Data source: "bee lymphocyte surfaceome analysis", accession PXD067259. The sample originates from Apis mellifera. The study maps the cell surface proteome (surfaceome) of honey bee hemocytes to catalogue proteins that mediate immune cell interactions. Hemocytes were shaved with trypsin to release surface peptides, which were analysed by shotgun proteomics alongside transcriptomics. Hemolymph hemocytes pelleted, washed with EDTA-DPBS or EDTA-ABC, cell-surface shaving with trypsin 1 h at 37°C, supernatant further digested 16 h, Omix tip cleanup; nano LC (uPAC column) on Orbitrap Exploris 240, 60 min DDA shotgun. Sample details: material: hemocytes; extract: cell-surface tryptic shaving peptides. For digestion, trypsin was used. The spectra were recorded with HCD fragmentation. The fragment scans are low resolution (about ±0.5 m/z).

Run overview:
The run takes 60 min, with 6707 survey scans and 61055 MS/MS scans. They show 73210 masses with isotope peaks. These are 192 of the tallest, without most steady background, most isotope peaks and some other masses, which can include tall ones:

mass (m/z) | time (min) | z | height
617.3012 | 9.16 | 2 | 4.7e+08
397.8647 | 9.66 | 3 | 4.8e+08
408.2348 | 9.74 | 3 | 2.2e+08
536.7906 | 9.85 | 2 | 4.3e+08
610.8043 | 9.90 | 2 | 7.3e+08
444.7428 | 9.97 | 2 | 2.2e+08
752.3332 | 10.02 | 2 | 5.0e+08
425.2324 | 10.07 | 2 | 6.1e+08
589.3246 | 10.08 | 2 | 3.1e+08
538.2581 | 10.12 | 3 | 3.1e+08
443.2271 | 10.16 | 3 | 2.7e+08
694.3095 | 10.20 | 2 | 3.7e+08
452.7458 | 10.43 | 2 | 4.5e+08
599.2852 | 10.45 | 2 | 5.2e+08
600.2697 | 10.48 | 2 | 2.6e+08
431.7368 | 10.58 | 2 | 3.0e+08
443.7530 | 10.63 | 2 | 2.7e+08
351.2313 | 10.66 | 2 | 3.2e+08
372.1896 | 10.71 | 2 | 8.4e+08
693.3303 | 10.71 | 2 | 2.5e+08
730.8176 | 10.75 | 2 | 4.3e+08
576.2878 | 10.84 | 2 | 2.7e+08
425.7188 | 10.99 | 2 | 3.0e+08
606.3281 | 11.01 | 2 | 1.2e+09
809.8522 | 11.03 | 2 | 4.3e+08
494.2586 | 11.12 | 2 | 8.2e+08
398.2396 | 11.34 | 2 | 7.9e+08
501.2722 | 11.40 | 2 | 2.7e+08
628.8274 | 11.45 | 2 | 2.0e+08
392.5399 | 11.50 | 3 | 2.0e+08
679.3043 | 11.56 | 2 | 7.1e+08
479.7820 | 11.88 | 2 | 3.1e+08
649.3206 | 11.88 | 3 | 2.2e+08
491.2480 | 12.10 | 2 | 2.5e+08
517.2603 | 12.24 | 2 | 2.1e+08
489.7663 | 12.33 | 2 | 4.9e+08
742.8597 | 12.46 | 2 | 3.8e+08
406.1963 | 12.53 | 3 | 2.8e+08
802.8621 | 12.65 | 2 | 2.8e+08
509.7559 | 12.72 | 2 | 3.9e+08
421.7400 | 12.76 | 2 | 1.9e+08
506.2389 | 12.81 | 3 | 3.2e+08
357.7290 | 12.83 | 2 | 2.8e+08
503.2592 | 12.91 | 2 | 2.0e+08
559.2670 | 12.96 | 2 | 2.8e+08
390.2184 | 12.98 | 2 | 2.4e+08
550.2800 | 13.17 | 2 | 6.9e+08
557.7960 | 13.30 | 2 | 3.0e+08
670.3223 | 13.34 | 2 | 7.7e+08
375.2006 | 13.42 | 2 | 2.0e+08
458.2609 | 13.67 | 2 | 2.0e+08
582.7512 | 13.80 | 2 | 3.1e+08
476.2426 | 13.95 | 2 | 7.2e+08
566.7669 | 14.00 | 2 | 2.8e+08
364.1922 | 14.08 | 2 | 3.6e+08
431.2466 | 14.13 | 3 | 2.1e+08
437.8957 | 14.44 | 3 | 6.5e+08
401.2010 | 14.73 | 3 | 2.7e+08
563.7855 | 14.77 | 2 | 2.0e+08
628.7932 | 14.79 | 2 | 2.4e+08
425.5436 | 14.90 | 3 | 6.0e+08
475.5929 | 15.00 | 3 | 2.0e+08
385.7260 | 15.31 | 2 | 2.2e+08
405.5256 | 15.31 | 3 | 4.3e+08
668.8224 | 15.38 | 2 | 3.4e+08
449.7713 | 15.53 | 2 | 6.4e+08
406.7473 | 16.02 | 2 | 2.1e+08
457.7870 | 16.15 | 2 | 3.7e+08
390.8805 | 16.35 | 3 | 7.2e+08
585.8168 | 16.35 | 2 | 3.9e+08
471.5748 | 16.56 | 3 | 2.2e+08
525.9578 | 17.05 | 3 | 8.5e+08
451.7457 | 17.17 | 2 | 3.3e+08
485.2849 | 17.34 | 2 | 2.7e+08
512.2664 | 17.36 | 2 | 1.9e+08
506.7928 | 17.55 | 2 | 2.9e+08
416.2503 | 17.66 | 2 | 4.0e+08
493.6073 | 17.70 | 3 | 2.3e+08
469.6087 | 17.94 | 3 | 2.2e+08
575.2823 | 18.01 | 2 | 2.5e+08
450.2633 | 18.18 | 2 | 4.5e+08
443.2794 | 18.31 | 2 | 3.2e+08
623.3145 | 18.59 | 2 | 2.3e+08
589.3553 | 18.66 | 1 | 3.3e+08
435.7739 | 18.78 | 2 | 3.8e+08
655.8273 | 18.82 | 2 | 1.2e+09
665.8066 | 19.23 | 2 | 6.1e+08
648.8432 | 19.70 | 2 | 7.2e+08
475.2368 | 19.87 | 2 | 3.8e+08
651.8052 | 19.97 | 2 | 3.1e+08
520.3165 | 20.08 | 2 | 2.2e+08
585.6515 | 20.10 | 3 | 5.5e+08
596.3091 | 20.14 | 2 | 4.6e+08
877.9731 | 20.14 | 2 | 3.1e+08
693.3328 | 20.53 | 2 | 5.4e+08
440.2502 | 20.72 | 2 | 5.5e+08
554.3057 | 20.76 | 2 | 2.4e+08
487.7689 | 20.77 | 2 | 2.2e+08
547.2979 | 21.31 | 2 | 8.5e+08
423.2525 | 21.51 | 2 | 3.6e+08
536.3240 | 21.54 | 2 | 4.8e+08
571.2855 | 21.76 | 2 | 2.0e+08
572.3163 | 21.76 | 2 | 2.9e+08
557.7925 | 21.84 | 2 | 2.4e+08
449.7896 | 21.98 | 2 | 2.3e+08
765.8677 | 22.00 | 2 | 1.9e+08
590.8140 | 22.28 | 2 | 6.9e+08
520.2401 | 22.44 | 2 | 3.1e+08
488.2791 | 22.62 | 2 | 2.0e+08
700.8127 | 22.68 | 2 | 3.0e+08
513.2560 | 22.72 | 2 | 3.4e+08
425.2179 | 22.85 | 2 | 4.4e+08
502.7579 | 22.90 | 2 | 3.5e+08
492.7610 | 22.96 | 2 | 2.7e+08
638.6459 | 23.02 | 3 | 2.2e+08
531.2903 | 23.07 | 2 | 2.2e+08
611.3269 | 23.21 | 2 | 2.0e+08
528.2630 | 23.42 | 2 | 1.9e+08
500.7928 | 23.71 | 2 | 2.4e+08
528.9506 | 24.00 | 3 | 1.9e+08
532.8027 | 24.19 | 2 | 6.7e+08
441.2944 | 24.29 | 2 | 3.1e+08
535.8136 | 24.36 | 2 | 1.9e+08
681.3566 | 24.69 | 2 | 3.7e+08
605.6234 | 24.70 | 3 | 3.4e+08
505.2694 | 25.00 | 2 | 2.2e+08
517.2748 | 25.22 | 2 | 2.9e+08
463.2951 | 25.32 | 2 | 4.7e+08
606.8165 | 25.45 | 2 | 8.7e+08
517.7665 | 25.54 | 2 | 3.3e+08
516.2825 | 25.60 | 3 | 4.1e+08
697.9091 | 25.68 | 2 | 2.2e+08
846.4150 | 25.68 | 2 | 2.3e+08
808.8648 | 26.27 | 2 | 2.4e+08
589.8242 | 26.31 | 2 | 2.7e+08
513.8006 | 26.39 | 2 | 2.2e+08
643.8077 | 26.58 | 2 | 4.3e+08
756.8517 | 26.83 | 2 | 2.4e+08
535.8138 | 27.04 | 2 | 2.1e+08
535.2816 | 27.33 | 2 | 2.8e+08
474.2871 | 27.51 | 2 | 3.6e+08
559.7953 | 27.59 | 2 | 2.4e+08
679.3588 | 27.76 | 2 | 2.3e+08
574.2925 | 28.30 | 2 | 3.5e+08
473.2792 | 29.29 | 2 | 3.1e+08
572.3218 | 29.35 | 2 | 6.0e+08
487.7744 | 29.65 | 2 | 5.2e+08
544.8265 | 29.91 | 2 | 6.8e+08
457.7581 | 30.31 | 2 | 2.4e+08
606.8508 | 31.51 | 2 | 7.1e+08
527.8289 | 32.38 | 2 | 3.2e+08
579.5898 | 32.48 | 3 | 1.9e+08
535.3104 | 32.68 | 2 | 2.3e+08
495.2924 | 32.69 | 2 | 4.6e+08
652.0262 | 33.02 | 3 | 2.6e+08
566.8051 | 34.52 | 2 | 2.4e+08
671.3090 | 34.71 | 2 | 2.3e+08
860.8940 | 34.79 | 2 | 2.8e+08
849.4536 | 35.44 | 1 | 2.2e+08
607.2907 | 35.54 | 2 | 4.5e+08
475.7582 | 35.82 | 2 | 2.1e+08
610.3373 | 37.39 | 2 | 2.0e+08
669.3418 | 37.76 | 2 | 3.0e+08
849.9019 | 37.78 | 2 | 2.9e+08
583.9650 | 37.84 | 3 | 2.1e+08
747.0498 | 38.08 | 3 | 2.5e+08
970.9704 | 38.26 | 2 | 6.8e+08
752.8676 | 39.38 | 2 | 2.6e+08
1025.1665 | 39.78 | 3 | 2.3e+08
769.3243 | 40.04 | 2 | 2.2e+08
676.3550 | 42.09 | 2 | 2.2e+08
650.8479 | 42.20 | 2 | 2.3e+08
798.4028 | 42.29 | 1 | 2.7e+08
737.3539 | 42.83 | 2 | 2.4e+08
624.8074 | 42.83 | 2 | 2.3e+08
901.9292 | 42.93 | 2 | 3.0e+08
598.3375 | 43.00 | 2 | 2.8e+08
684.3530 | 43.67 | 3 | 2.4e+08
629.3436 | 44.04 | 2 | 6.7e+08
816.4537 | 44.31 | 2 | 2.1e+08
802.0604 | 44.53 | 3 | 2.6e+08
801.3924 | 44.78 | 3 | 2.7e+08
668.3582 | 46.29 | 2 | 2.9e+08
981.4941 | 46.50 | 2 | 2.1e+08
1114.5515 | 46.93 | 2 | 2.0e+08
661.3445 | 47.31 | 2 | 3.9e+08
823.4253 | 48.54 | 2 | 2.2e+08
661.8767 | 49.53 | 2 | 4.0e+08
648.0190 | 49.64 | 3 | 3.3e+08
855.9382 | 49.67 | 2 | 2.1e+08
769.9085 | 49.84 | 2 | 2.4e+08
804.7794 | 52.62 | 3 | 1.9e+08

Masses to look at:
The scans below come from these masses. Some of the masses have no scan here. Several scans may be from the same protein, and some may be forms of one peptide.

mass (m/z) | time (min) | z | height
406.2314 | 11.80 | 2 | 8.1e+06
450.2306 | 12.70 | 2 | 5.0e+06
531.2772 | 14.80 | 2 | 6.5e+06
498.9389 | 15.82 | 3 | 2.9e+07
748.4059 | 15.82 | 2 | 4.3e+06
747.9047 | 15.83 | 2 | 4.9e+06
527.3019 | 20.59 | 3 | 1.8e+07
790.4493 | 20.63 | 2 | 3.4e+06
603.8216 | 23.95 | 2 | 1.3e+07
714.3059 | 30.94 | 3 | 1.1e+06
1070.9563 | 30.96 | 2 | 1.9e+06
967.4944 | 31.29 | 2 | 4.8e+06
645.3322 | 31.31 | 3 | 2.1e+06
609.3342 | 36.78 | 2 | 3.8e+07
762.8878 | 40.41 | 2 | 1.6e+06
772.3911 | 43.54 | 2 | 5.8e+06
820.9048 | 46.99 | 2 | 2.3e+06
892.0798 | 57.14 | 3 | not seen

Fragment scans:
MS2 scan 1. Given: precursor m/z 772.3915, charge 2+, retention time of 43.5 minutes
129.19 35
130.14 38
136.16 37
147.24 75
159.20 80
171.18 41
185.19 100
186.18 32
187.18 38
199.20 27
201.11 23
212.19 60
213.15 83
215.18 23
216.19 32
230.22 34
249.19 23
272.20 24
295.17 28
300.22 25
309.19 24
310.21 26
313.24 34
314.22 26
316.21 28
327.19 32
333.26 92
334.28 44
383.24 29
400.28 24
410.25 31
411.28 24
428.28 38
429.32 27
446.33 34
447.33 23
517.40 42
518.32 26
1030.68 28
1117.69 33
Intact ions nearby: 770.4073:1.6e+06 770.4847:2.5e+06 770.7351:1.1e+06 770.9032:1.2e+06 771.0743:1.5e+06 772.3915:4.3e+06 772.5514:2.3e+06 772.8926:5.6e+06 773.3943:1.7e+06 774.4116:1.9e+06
Best match: DPNTSAQELAALWK [0.99]
Assignments: 129.19 [y1-18], 147.24 [y1], 159.20 [immonium W], 185.19 [a2], 213.15 [b2], 309.19 [b3-18], 310.21 [b3-17], 316.21 [y2-17], 327.19 [b3], 333.26 [y2], 400.28 [a4], 410.25 [b4-18], 428.28 [b4], 446.33 [y3], 517.40 [y4]

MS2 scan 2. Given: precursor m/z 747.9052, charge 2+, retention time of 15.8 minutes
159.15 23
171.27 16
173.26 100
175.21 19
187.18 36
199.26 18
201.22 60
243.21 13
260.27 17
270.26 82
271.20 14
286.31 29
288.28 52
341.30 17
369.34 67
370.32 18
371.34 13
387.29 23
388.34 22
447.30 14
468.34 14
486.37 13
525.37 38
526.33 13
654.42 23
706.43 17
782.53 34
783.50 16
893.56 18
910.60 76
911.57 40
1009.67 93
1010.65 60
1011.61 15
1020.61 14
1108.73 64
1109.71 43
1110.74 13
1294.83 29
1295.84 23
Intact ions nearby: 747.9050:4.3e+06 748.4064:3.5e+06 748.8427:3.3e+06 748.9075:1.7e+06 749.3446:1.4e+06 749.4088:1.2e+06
Best match: SISVVVQQEHNVR [0.99]
Assignments: 173.26 [a2], 175.21 [y1], 201.22 [b2], 260.27 [a3], 270.26 [b3-18], 288.28 [b3], 369.34 [b4-18], 387.29 [b4], 388.34 [y3], 468.34 [b5-18], 486.37 [b5], 525.37 [y4], 526.33 [y4 isotope], 654.42 [y5], 782.53 [y6], 783.50 [y6 isotope], 893.56 [y7-17], 910.60 [y7], 911.57 [y7 isotope], 1009.67 [y8], 1010.65 [y8 isotope], 1108.73 [y9], 1109.71 [y9 isotope], 1294.83 [y11], 1295.84 [y11 isotope]

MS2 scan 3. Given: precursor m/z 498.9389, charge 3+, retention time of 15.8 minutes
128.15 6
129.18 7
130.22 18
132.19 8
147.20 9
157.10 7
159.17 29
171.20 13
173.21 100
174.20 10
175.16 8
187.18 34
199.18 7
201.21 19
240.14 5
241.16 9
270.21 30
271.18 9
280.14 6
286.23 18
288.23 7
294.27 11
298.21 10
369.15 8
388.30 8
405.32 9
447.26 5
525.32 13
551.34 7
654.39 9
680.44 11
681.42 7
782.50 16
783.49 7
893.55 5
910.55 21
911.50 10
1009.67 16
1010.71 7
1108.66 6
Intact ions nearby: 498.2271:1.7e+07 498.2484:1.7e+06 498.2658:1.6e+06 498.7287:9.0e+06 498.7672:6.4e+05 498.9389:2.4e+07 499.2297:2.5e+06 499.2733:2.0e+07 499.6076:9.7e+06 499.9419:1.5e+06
The same neutral mass as scan 2, at another charge and at about the same time. Shared peaks include scan 2's b3, y3, y4, y5, y6, y7, y8 and y9.
Best match: SISVVVQQEHNVR [0.99]
Assignments: 157.10 [y1-18], 173.21 [a2], 201.21 [b2], 270.21 [b3-18], 288.23 [b3], 388.30 [y3], 525.32 [y4], 654.39 [y5], 782.50 [y6], 783.49 [y6 isotope], 893.55 [y7-17], 910.55 [y7], 911.50 [y7 isotope], 1009.67 [y8], 1010.71 [y8 isotope], 1108.66 [y9]

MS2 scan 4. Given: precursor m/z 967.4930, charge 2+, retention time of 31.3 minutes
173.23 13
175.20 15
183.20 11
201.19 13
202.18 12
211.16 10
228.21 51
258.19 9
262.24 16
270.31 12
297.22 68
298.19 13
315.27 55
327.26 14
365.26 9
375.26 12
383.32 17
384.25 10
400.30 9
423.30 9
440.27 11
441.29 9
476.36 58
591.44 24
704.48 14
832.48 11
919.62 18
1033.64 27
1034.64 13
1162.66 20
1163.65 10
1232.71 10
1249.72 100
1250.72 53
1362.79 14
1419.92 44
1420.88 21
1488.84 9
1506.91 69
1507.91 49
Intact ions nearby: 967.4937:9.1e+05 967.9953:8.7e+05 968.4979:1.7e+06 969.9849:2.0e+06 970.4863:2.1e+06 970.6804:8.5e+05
Best match: LNSISGISENSQIDTLSR [0.99]
Assignments: 175.20 [y1], 211.16 [b2-17], 228.21 [b2], 262.24 [y2], 297.22 [b3-18], 315.27 [b3], 375.26 [y3], 400.30 [a4], 476.36 [y4], 591.44 [y5], 704.48 [y6], 832.48 [y7], 919.62 [y8], 1033.64 [y9], 1034.64 [y9 isotope], 1162.66 [y10], 1163.65 [y10 isotope], 1232.71 [y11-17], 1249.72 [y11], 1250.72 [y11 isotope], 1362.79 [y12], 1419.92 [y13], 1420.88 [y13 isotope], 1488.84 [y14-18], 1506.91 [y14], 1507.91 [y14 isotope]

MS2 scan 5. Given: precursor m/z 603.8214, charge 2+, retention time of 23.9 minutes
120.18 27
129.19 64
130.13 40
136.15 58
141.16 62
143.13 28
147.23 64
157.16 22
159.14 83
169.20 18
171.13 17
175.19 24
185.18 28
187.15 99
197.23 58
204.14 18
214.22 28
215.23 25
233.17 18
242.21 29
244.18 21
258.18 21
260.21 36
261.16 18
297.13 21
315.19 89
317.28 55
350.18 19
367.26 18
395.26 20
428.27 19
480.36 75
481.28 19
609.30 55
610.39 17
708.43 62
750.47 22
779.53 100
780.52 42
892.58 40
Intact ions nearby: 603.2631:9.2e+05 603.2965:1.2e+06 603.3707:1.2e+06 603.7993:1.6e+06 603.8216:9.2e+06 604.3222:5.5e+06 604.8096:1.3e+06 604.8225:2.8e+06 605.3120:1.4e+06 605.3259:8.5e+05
Best match: GEQLAVEYGIK [0.99]
Assignments: 129.19 [y1-18], 136.15 [immonium Y], 147.23 [y1], 159.14 [a2], 169.20 [b2-18], 187.15 [b2], 242.21 [y2-18], 260.21 [y2], 297.13 [b3-18], 315.19 [b3], 317.28 [y3], 428.27 [b4], 480.36 [y4], 609.30 [y5], 610.39 [y5 isotope], 708.43 [y6], 779.53 [y7], 780.52 [y7 isotope], 892.58 [y8]

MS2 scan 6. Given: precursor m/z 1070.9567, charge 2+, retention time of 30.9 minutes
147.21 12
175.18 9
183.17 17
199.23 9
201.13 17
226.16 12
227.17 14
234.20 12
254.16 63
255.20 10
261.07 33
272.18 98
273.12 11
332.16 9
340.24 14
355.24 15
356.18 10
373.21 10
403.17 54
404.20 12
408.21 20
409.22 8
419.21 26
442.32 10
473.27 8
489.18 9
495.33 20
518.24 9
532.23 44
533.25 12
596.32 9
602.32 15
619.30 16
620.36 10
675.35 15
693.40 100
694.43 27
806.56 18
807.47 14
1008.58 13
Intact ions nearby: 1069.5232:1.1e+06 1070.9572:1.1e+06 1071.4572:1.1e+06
Best match: (ac)-ASAMEIDDEESDLPTSSSSK [0.99]
Assignments: 147.21 [y1], 183.17 [b2-18], 201.13 [b2], 234.20 [y2], 254.16 [b3-18], 272.18 [b3], 403.17 [b4], 404.20 [b4 isotope], 408.21 [y4], 495.33 [y5], 532.23 [b5], 533.25 [b5 isotope], 596.32 [y6], 675.35 [y7-18], 693.40 [y7], 694.43 [y7 isotope], 806.56 [y8], 1008.58 [y10]

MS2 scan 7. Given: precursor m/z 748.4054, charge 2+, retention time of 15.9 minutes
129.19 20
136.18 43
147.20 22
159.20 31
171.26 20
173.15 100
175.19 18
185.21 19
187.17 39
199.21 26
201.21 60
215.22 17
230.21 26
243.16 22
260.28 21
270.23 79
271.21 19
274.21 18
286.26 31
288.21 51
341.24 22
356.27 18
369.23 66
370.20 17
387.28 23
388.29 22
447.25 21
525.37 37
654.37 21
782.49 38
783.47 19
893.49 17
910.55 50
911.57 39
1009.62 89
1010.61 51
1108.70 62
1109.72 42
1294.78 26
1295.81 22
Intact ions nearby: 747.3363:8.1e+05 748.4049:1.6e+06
Best match: SISVVVQQEHNVR via the M+1 peak [0.99]
Assignments: 173.15 [a2], 175.19 [y1], 201.21 [b2], 260.28 [a3], 270.23 [b3-18], 274.21 [y2], 288.21 [b3], 369.23 [b4-18], 370.20 [b4-18 isotope], 387.28 [b4], 388.29 [y3], 525.37 [y4], 654.37 [y5], 782.49 [y6], 783.47 [y6 isotope], 893.49 [y7-17], 910.55 [y7], 1009.62 [y8], 1010.61 [y8 isotope], 1108.70 [y9], 1109.72 [y9 isotope], 1294.78 [y11], 1295.81 [y11 isotope]

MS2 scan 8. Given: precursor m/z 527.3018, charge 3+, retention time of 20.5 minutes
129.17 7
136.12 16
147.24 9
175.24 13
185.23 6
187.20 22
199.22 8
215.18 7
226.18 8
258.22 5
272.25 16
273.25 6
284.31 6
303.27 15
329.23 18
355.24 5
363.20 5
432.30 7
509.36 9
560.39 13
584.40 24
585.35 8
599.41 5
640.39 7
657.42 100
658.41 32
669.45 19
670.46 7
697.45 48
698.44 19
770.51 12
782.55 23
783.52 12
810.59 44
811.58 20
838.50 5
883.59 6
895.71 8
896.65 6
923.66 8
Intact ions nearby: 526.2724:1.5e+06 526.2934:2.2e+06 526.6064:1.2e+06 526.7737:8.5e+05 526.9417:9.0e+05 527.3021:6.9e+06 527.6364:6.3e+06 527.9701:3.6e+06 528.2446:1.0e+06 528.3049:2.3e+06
Best match: VRPSSGILLPQEQR [0.99]
Assignments: 175.24 [y1], 303.27 [y2], 329.23 [y5^2+], 432.30 [y3], 509.36 [b5-18], 560.39 [y4], 584.40 [b6], 585.35 [b6 isotope], 640.39 [y5-17], 657.42 [y5], 658.41 [y5 isotope], 697.45 [b7], 698.44 [b7 isotope], 770.51 [y6], 810.59 [b8], 811.58 [b8 isotope], 883.59 [y7], 923.66 [b9]

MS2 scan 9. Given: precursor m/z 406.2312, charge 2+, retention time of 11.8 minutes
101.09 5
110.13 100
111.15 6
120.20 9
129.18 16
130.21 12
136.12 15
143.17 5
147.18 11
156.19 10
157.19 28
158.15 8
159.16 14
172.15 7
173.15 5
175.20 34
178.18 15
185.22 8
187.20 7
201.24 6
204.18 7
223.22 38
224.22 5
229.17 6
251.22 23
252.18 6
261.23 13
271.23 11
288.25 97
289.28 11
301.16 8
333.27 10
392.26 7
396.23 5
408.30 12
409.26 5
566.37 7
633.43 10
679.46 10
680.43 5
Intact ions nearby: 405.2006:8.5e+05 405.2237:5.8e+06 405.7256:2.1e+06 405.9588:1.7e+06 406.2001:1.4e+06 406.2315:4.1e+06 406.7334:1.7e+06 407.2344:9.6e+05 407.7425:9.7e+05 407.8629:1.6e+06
Best match: not identified

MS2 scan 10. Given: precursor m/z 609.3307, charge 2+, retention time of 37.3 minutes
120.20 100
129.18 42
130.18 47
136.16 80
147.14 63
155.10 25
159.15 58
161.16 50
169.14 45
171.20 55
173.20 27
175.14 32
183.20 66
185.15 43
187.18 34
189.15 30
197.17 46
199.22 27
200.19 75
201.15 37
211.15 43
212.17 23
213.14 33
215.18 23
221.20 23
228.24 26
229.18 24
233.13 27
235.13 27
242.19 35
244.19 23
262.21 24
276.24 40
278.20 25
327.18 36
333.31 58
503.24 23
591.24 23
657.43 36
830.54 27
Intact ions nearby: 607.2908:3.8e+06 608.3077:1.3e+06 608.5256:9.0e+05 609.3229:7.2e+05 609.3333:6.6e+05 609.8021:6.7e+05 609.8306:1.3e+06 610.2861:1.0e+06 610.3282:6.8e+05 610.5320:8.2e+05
Best match: TSAQELAALWK [0.65]
Assignments: 129.18 [y1-18], 147.14 [y1], 159.15 [immonium W], 161.16 [a2], 171.20 [b2-18], 189.15 [b2], 242.19 [b3-18], 333.31 [y2], 830.54 [y7]

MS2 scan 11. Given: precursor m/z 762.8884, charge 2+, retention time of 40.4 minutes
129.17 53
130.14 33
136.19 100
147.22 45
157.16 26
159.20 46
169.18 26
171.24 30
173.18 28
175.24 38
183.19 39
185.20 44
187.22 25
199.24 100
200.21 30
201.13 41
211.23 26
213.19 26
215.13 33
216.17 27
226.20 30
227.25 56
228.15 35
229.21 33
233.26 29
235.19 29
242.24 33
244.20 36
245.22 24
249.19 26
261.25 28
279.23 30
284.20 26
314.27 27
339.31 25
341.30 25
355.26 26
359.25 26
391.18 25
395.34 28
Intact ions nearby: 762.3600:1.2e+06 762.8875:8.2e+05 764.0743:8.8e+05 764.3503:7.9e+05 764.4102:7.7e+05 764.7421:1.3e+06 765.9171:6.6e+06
Best match: LLGNNLDQFDFTK [0.90]
Assignments: 129.17 [y1-18], 147.22 [y1], 199.24 [a2], 227.25 [b2], 284.20 [b3], 395.34 [y3]

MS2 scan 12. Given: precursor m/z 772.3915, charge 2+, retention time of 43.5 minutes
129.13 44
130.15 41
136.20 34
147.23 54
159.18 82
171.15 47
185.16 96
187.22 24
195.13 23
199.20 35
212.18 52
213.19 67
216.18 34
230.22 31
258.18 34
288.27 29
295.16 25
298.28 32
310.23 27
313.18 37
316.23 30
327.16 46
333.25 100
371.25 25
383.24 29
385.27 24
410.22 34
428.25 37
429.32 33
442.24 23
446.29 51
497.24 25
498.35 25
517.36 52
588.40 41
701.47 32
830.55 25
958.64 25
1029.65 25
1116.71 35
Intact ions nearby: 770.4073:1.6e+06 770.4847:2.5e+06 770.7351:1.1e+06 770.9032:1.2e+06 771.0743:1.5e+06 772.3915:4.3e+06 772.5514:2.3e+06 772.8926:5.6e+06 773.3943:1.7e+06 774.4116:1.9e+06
The same precursor as scan 1 and at about the same time. The peaks in common include scan 1's b2, b3, b4, y1, y2, y3 and y4.
Best match: DPNTSAQELAALWK [0.99]
Assignments: 129.13 [y1-18], 147.23 [y1], 159.18 [immonium W], 185.16 [a2], 195.13 [b2-18], 213.19 [b2], 310.23 [b3-17], 316.23 [y2-17], 327.16 [b3], 333.25 [y2], 410.22 [b4-18], 428.25 [b4], 446.29 [y3], 497.24 [b5-18], 517.36 [y4], 588.40 [y5], 701.47 [y6], 830.55 [y7], 958.64 [y8], 1029.65 [y9], 1116.71 [y10]

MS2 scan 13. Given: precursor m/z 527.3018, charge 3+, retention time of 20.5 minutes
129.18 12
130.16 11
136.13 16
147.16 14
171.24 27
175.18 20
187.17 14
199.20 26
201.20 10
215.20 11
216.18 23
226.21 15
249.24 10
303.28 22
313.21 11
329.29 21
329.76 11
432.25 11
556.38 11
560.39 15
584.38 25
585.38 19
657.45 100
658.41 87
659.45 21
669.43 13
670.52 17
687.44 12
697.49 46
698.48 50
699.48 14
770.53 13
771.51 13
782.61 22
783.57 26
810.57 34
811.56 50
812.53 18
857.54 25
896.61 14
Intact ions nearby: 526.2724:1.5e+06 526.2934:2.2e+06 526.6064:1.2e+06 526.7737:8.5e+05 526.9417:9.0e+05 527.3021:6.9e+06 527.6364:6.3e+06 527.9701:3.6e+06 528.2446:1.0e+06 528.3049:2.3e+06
Same precursor as scan 8 and at about the same time. Recurring here: that scan's b8, y1, y2, y3, y4, y5, y5^2+ and y6.
Best match: VRPSSGILLPQEQR [0.99]
Assignments: 175.18 [y1], 303.28 [y2], 329.29 [y5^2+], 432.25 [y3], 556.38 [a6], 560.39 [y4], 584.38 [b6], 657.45 [y5], 697.49 [b7], 770.53 [y6], 810.57 [b8]

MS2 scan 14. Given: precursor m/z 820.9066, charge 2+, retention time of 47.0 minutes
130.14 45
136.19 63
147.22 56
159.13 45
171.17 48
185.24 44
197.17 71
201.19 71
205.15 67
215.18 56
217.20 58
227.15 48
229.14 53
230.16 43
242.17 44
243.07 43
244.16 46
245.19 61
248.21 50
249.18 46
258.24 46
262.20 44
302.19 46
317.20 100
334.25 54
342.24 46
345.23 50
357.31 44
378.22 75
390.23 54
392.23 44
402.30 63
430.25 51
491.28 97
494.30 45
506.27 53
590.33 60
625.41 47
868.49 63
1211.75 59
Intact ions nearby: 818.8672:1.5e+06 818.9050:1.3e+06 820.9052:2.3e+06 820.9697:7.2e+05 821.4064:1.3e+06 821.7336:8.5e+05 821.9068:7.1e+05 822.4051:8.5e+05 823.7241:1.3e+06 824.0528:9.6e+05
Best match: GAMGIMLVYDVTNEK [0.99]
Assignments: 136.19 [immonium Y], 147.22 [y1], 242.17 [b3-18], 317.20 [b4], 390.23 [y3], 402.30 [a5], 430.25 [b5], 491.28 [y4], 590.33 [y5], 868.49 [y7], 1211.75 [y10]

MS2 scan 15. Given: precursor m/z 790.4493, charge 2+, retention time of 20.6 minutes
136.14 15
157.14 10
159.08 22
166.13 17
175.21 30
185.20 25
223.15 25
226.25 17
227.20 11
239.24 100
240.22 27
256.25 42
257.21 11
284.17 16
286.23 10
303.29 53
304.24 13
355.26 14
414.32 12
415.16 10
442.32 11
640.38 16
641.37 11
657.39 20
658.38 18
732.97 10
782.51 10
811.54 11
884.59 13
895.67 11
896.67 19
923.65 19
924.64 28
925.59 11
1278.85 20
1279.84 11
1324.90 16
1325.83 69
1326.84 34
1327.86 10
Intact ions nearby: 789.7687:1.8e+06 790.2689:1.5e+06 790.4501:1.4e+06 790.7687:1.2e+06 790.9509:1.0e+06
Same neutral mass as scan 8, in a different charge state and at about the same time. Recurring here: that scan's b9, y1, y2 and y5.
Best match: VRPSSGILLPQEQR [0.90]
Assignments: 157.14 [y1-18], 175.21 [y1], 239.24 [b2-17], 256.25 [b2], 286.23 [y2-17], 303.29 [y2], 414.32 [y3-18], 442.32 [y7^2+], 640.38 [y5-17], 657.39 [y5], 895.67 [a9], 923.65 [b9], 1324.90 [y12]

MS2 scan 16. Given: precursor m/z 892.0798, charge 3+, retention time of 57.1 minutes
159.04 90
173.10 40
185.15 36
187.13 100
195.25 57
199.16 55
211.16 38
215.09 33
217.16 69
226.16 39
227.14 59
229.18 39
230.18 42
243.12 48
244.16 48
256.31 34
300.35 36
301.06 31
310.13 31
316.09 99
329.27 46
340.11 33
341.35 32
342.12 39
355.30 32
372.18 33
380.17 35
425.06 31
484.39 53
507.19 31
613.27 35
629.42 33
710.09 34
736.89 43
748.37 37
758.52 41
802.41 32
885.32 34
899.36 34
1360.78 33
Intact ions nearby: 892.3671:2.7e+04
Best match: MIEMSSGIGATAMGIGVSHGTGGGEGVPGG [0.60] or DAELPQEEEIDLSDIDLDEKDEL via the M+1 peak [0.15]
The fragments do not clearly separate these candidates.
Assignments under the best match: 217.16 [a2], 230.18 [y3], 329.27 [y4], 613.27 [y15^2+], 629.42 [y8], 885.32 [y21^2+]

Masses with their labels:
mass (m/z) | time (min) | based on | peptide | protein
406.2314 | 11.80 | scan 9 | unknown | -
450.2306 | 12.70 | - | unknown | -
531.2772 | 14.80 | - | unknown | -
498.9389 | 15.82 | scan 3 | SISVVVQQEHNVR | Motile sperm domain-containing protein 2 (A0A7M7TEZ2)
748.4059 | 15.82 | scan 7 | SISVVVQQEHNVR via the M+1 peak | Motile sperm domain-containing protein 2 (A0A7M7TEZ2)
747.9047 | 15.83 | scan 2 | SISVVVQQEHNVR | Motile sperm domain-containing protein 2 (A0A7M7TEZ2)
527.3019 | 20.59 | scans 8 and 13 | VRPSSGILLPQEQR | Motile sperm domain-containing protein 2 (A0A7M7TEZ2)
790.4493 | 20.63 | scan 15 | VRPSSGILLPQEQR | Motile sperm domain-containing protein 2 (A0A7M7TEZ2)
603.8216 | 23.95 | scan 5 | GEQLAVEYGIK | Ras-related protein Rab-8A isoform X1 (A0A7M7SQB9)
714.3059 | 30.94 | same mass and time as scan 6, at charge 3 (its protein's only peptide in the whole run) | (ac)-ASAMEIDDEESDLPTSSSSK | RING-box protein 1A isoform X1 (A0A7M7IMQ5) (rests on one peptide)
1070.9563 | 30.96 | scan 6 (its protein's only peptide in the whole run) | (ac)-ASAMEIDDEESDLPTSSSSK | RING-box protein 1A isoform X1 (A0A7M7IMQ5) (rests on one peptide)
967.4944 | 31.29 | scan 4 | LNSISGISENSQIDTLSR | Motile sperm domain-containing protein 2 (A0A7M7TEZ2)
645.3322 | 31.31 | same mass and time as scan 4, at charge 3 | LNSISGISENSQIDTLSR | Motile sperm domain-containing protein 2 (A0A7M7TEZ2)
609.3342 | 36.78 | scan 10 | TSAQELAALWK (uncertain) | Motile sperm domain-containing protein 2 (A0A7M7TEZ2), if the peptide is right
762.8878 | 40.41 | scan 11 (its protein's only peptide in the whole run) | LLGNNLDQFDFTK | Dipeptidase (A0A7M7GQB8) (rests on one peptide)
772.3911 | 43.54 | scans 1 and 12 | DPNTSAQELAALWK | Motile sperm domain-containing protein 2 (A0A7M7TEZ2)
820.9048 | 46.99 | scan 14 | GAMGIMLVYDVTNEK | Ras-related protein Rab-8A isoform X1 (A0A7M7SQB9)
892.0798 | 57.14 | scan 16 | MIEMSSGIGATAMGIGVSHGTGGGEGVPGG (uncertain) | Regulator of G-protein signaling 17 isoform X1 (A0A7M7GP24), if the peptide is right

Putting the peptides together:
- Scans 1, 2, 3, 4, 7, 8, 12, 13 and 15: 4 peptides of Motile sperm domain-containing protein 2 (409739, A0A7M7TEZ2). These scans cover residues 330-356, 373-386 and 411-428 of its 493 residues. Scan 10 may belong here too.
- Scans 5 and 14: 2 peptides of Ras-related protein Rab-8A isoform X1 (LOC100576085, A0A7M7SQB9). These scans cover residues 80-94 and 136-146 of its 210 residues.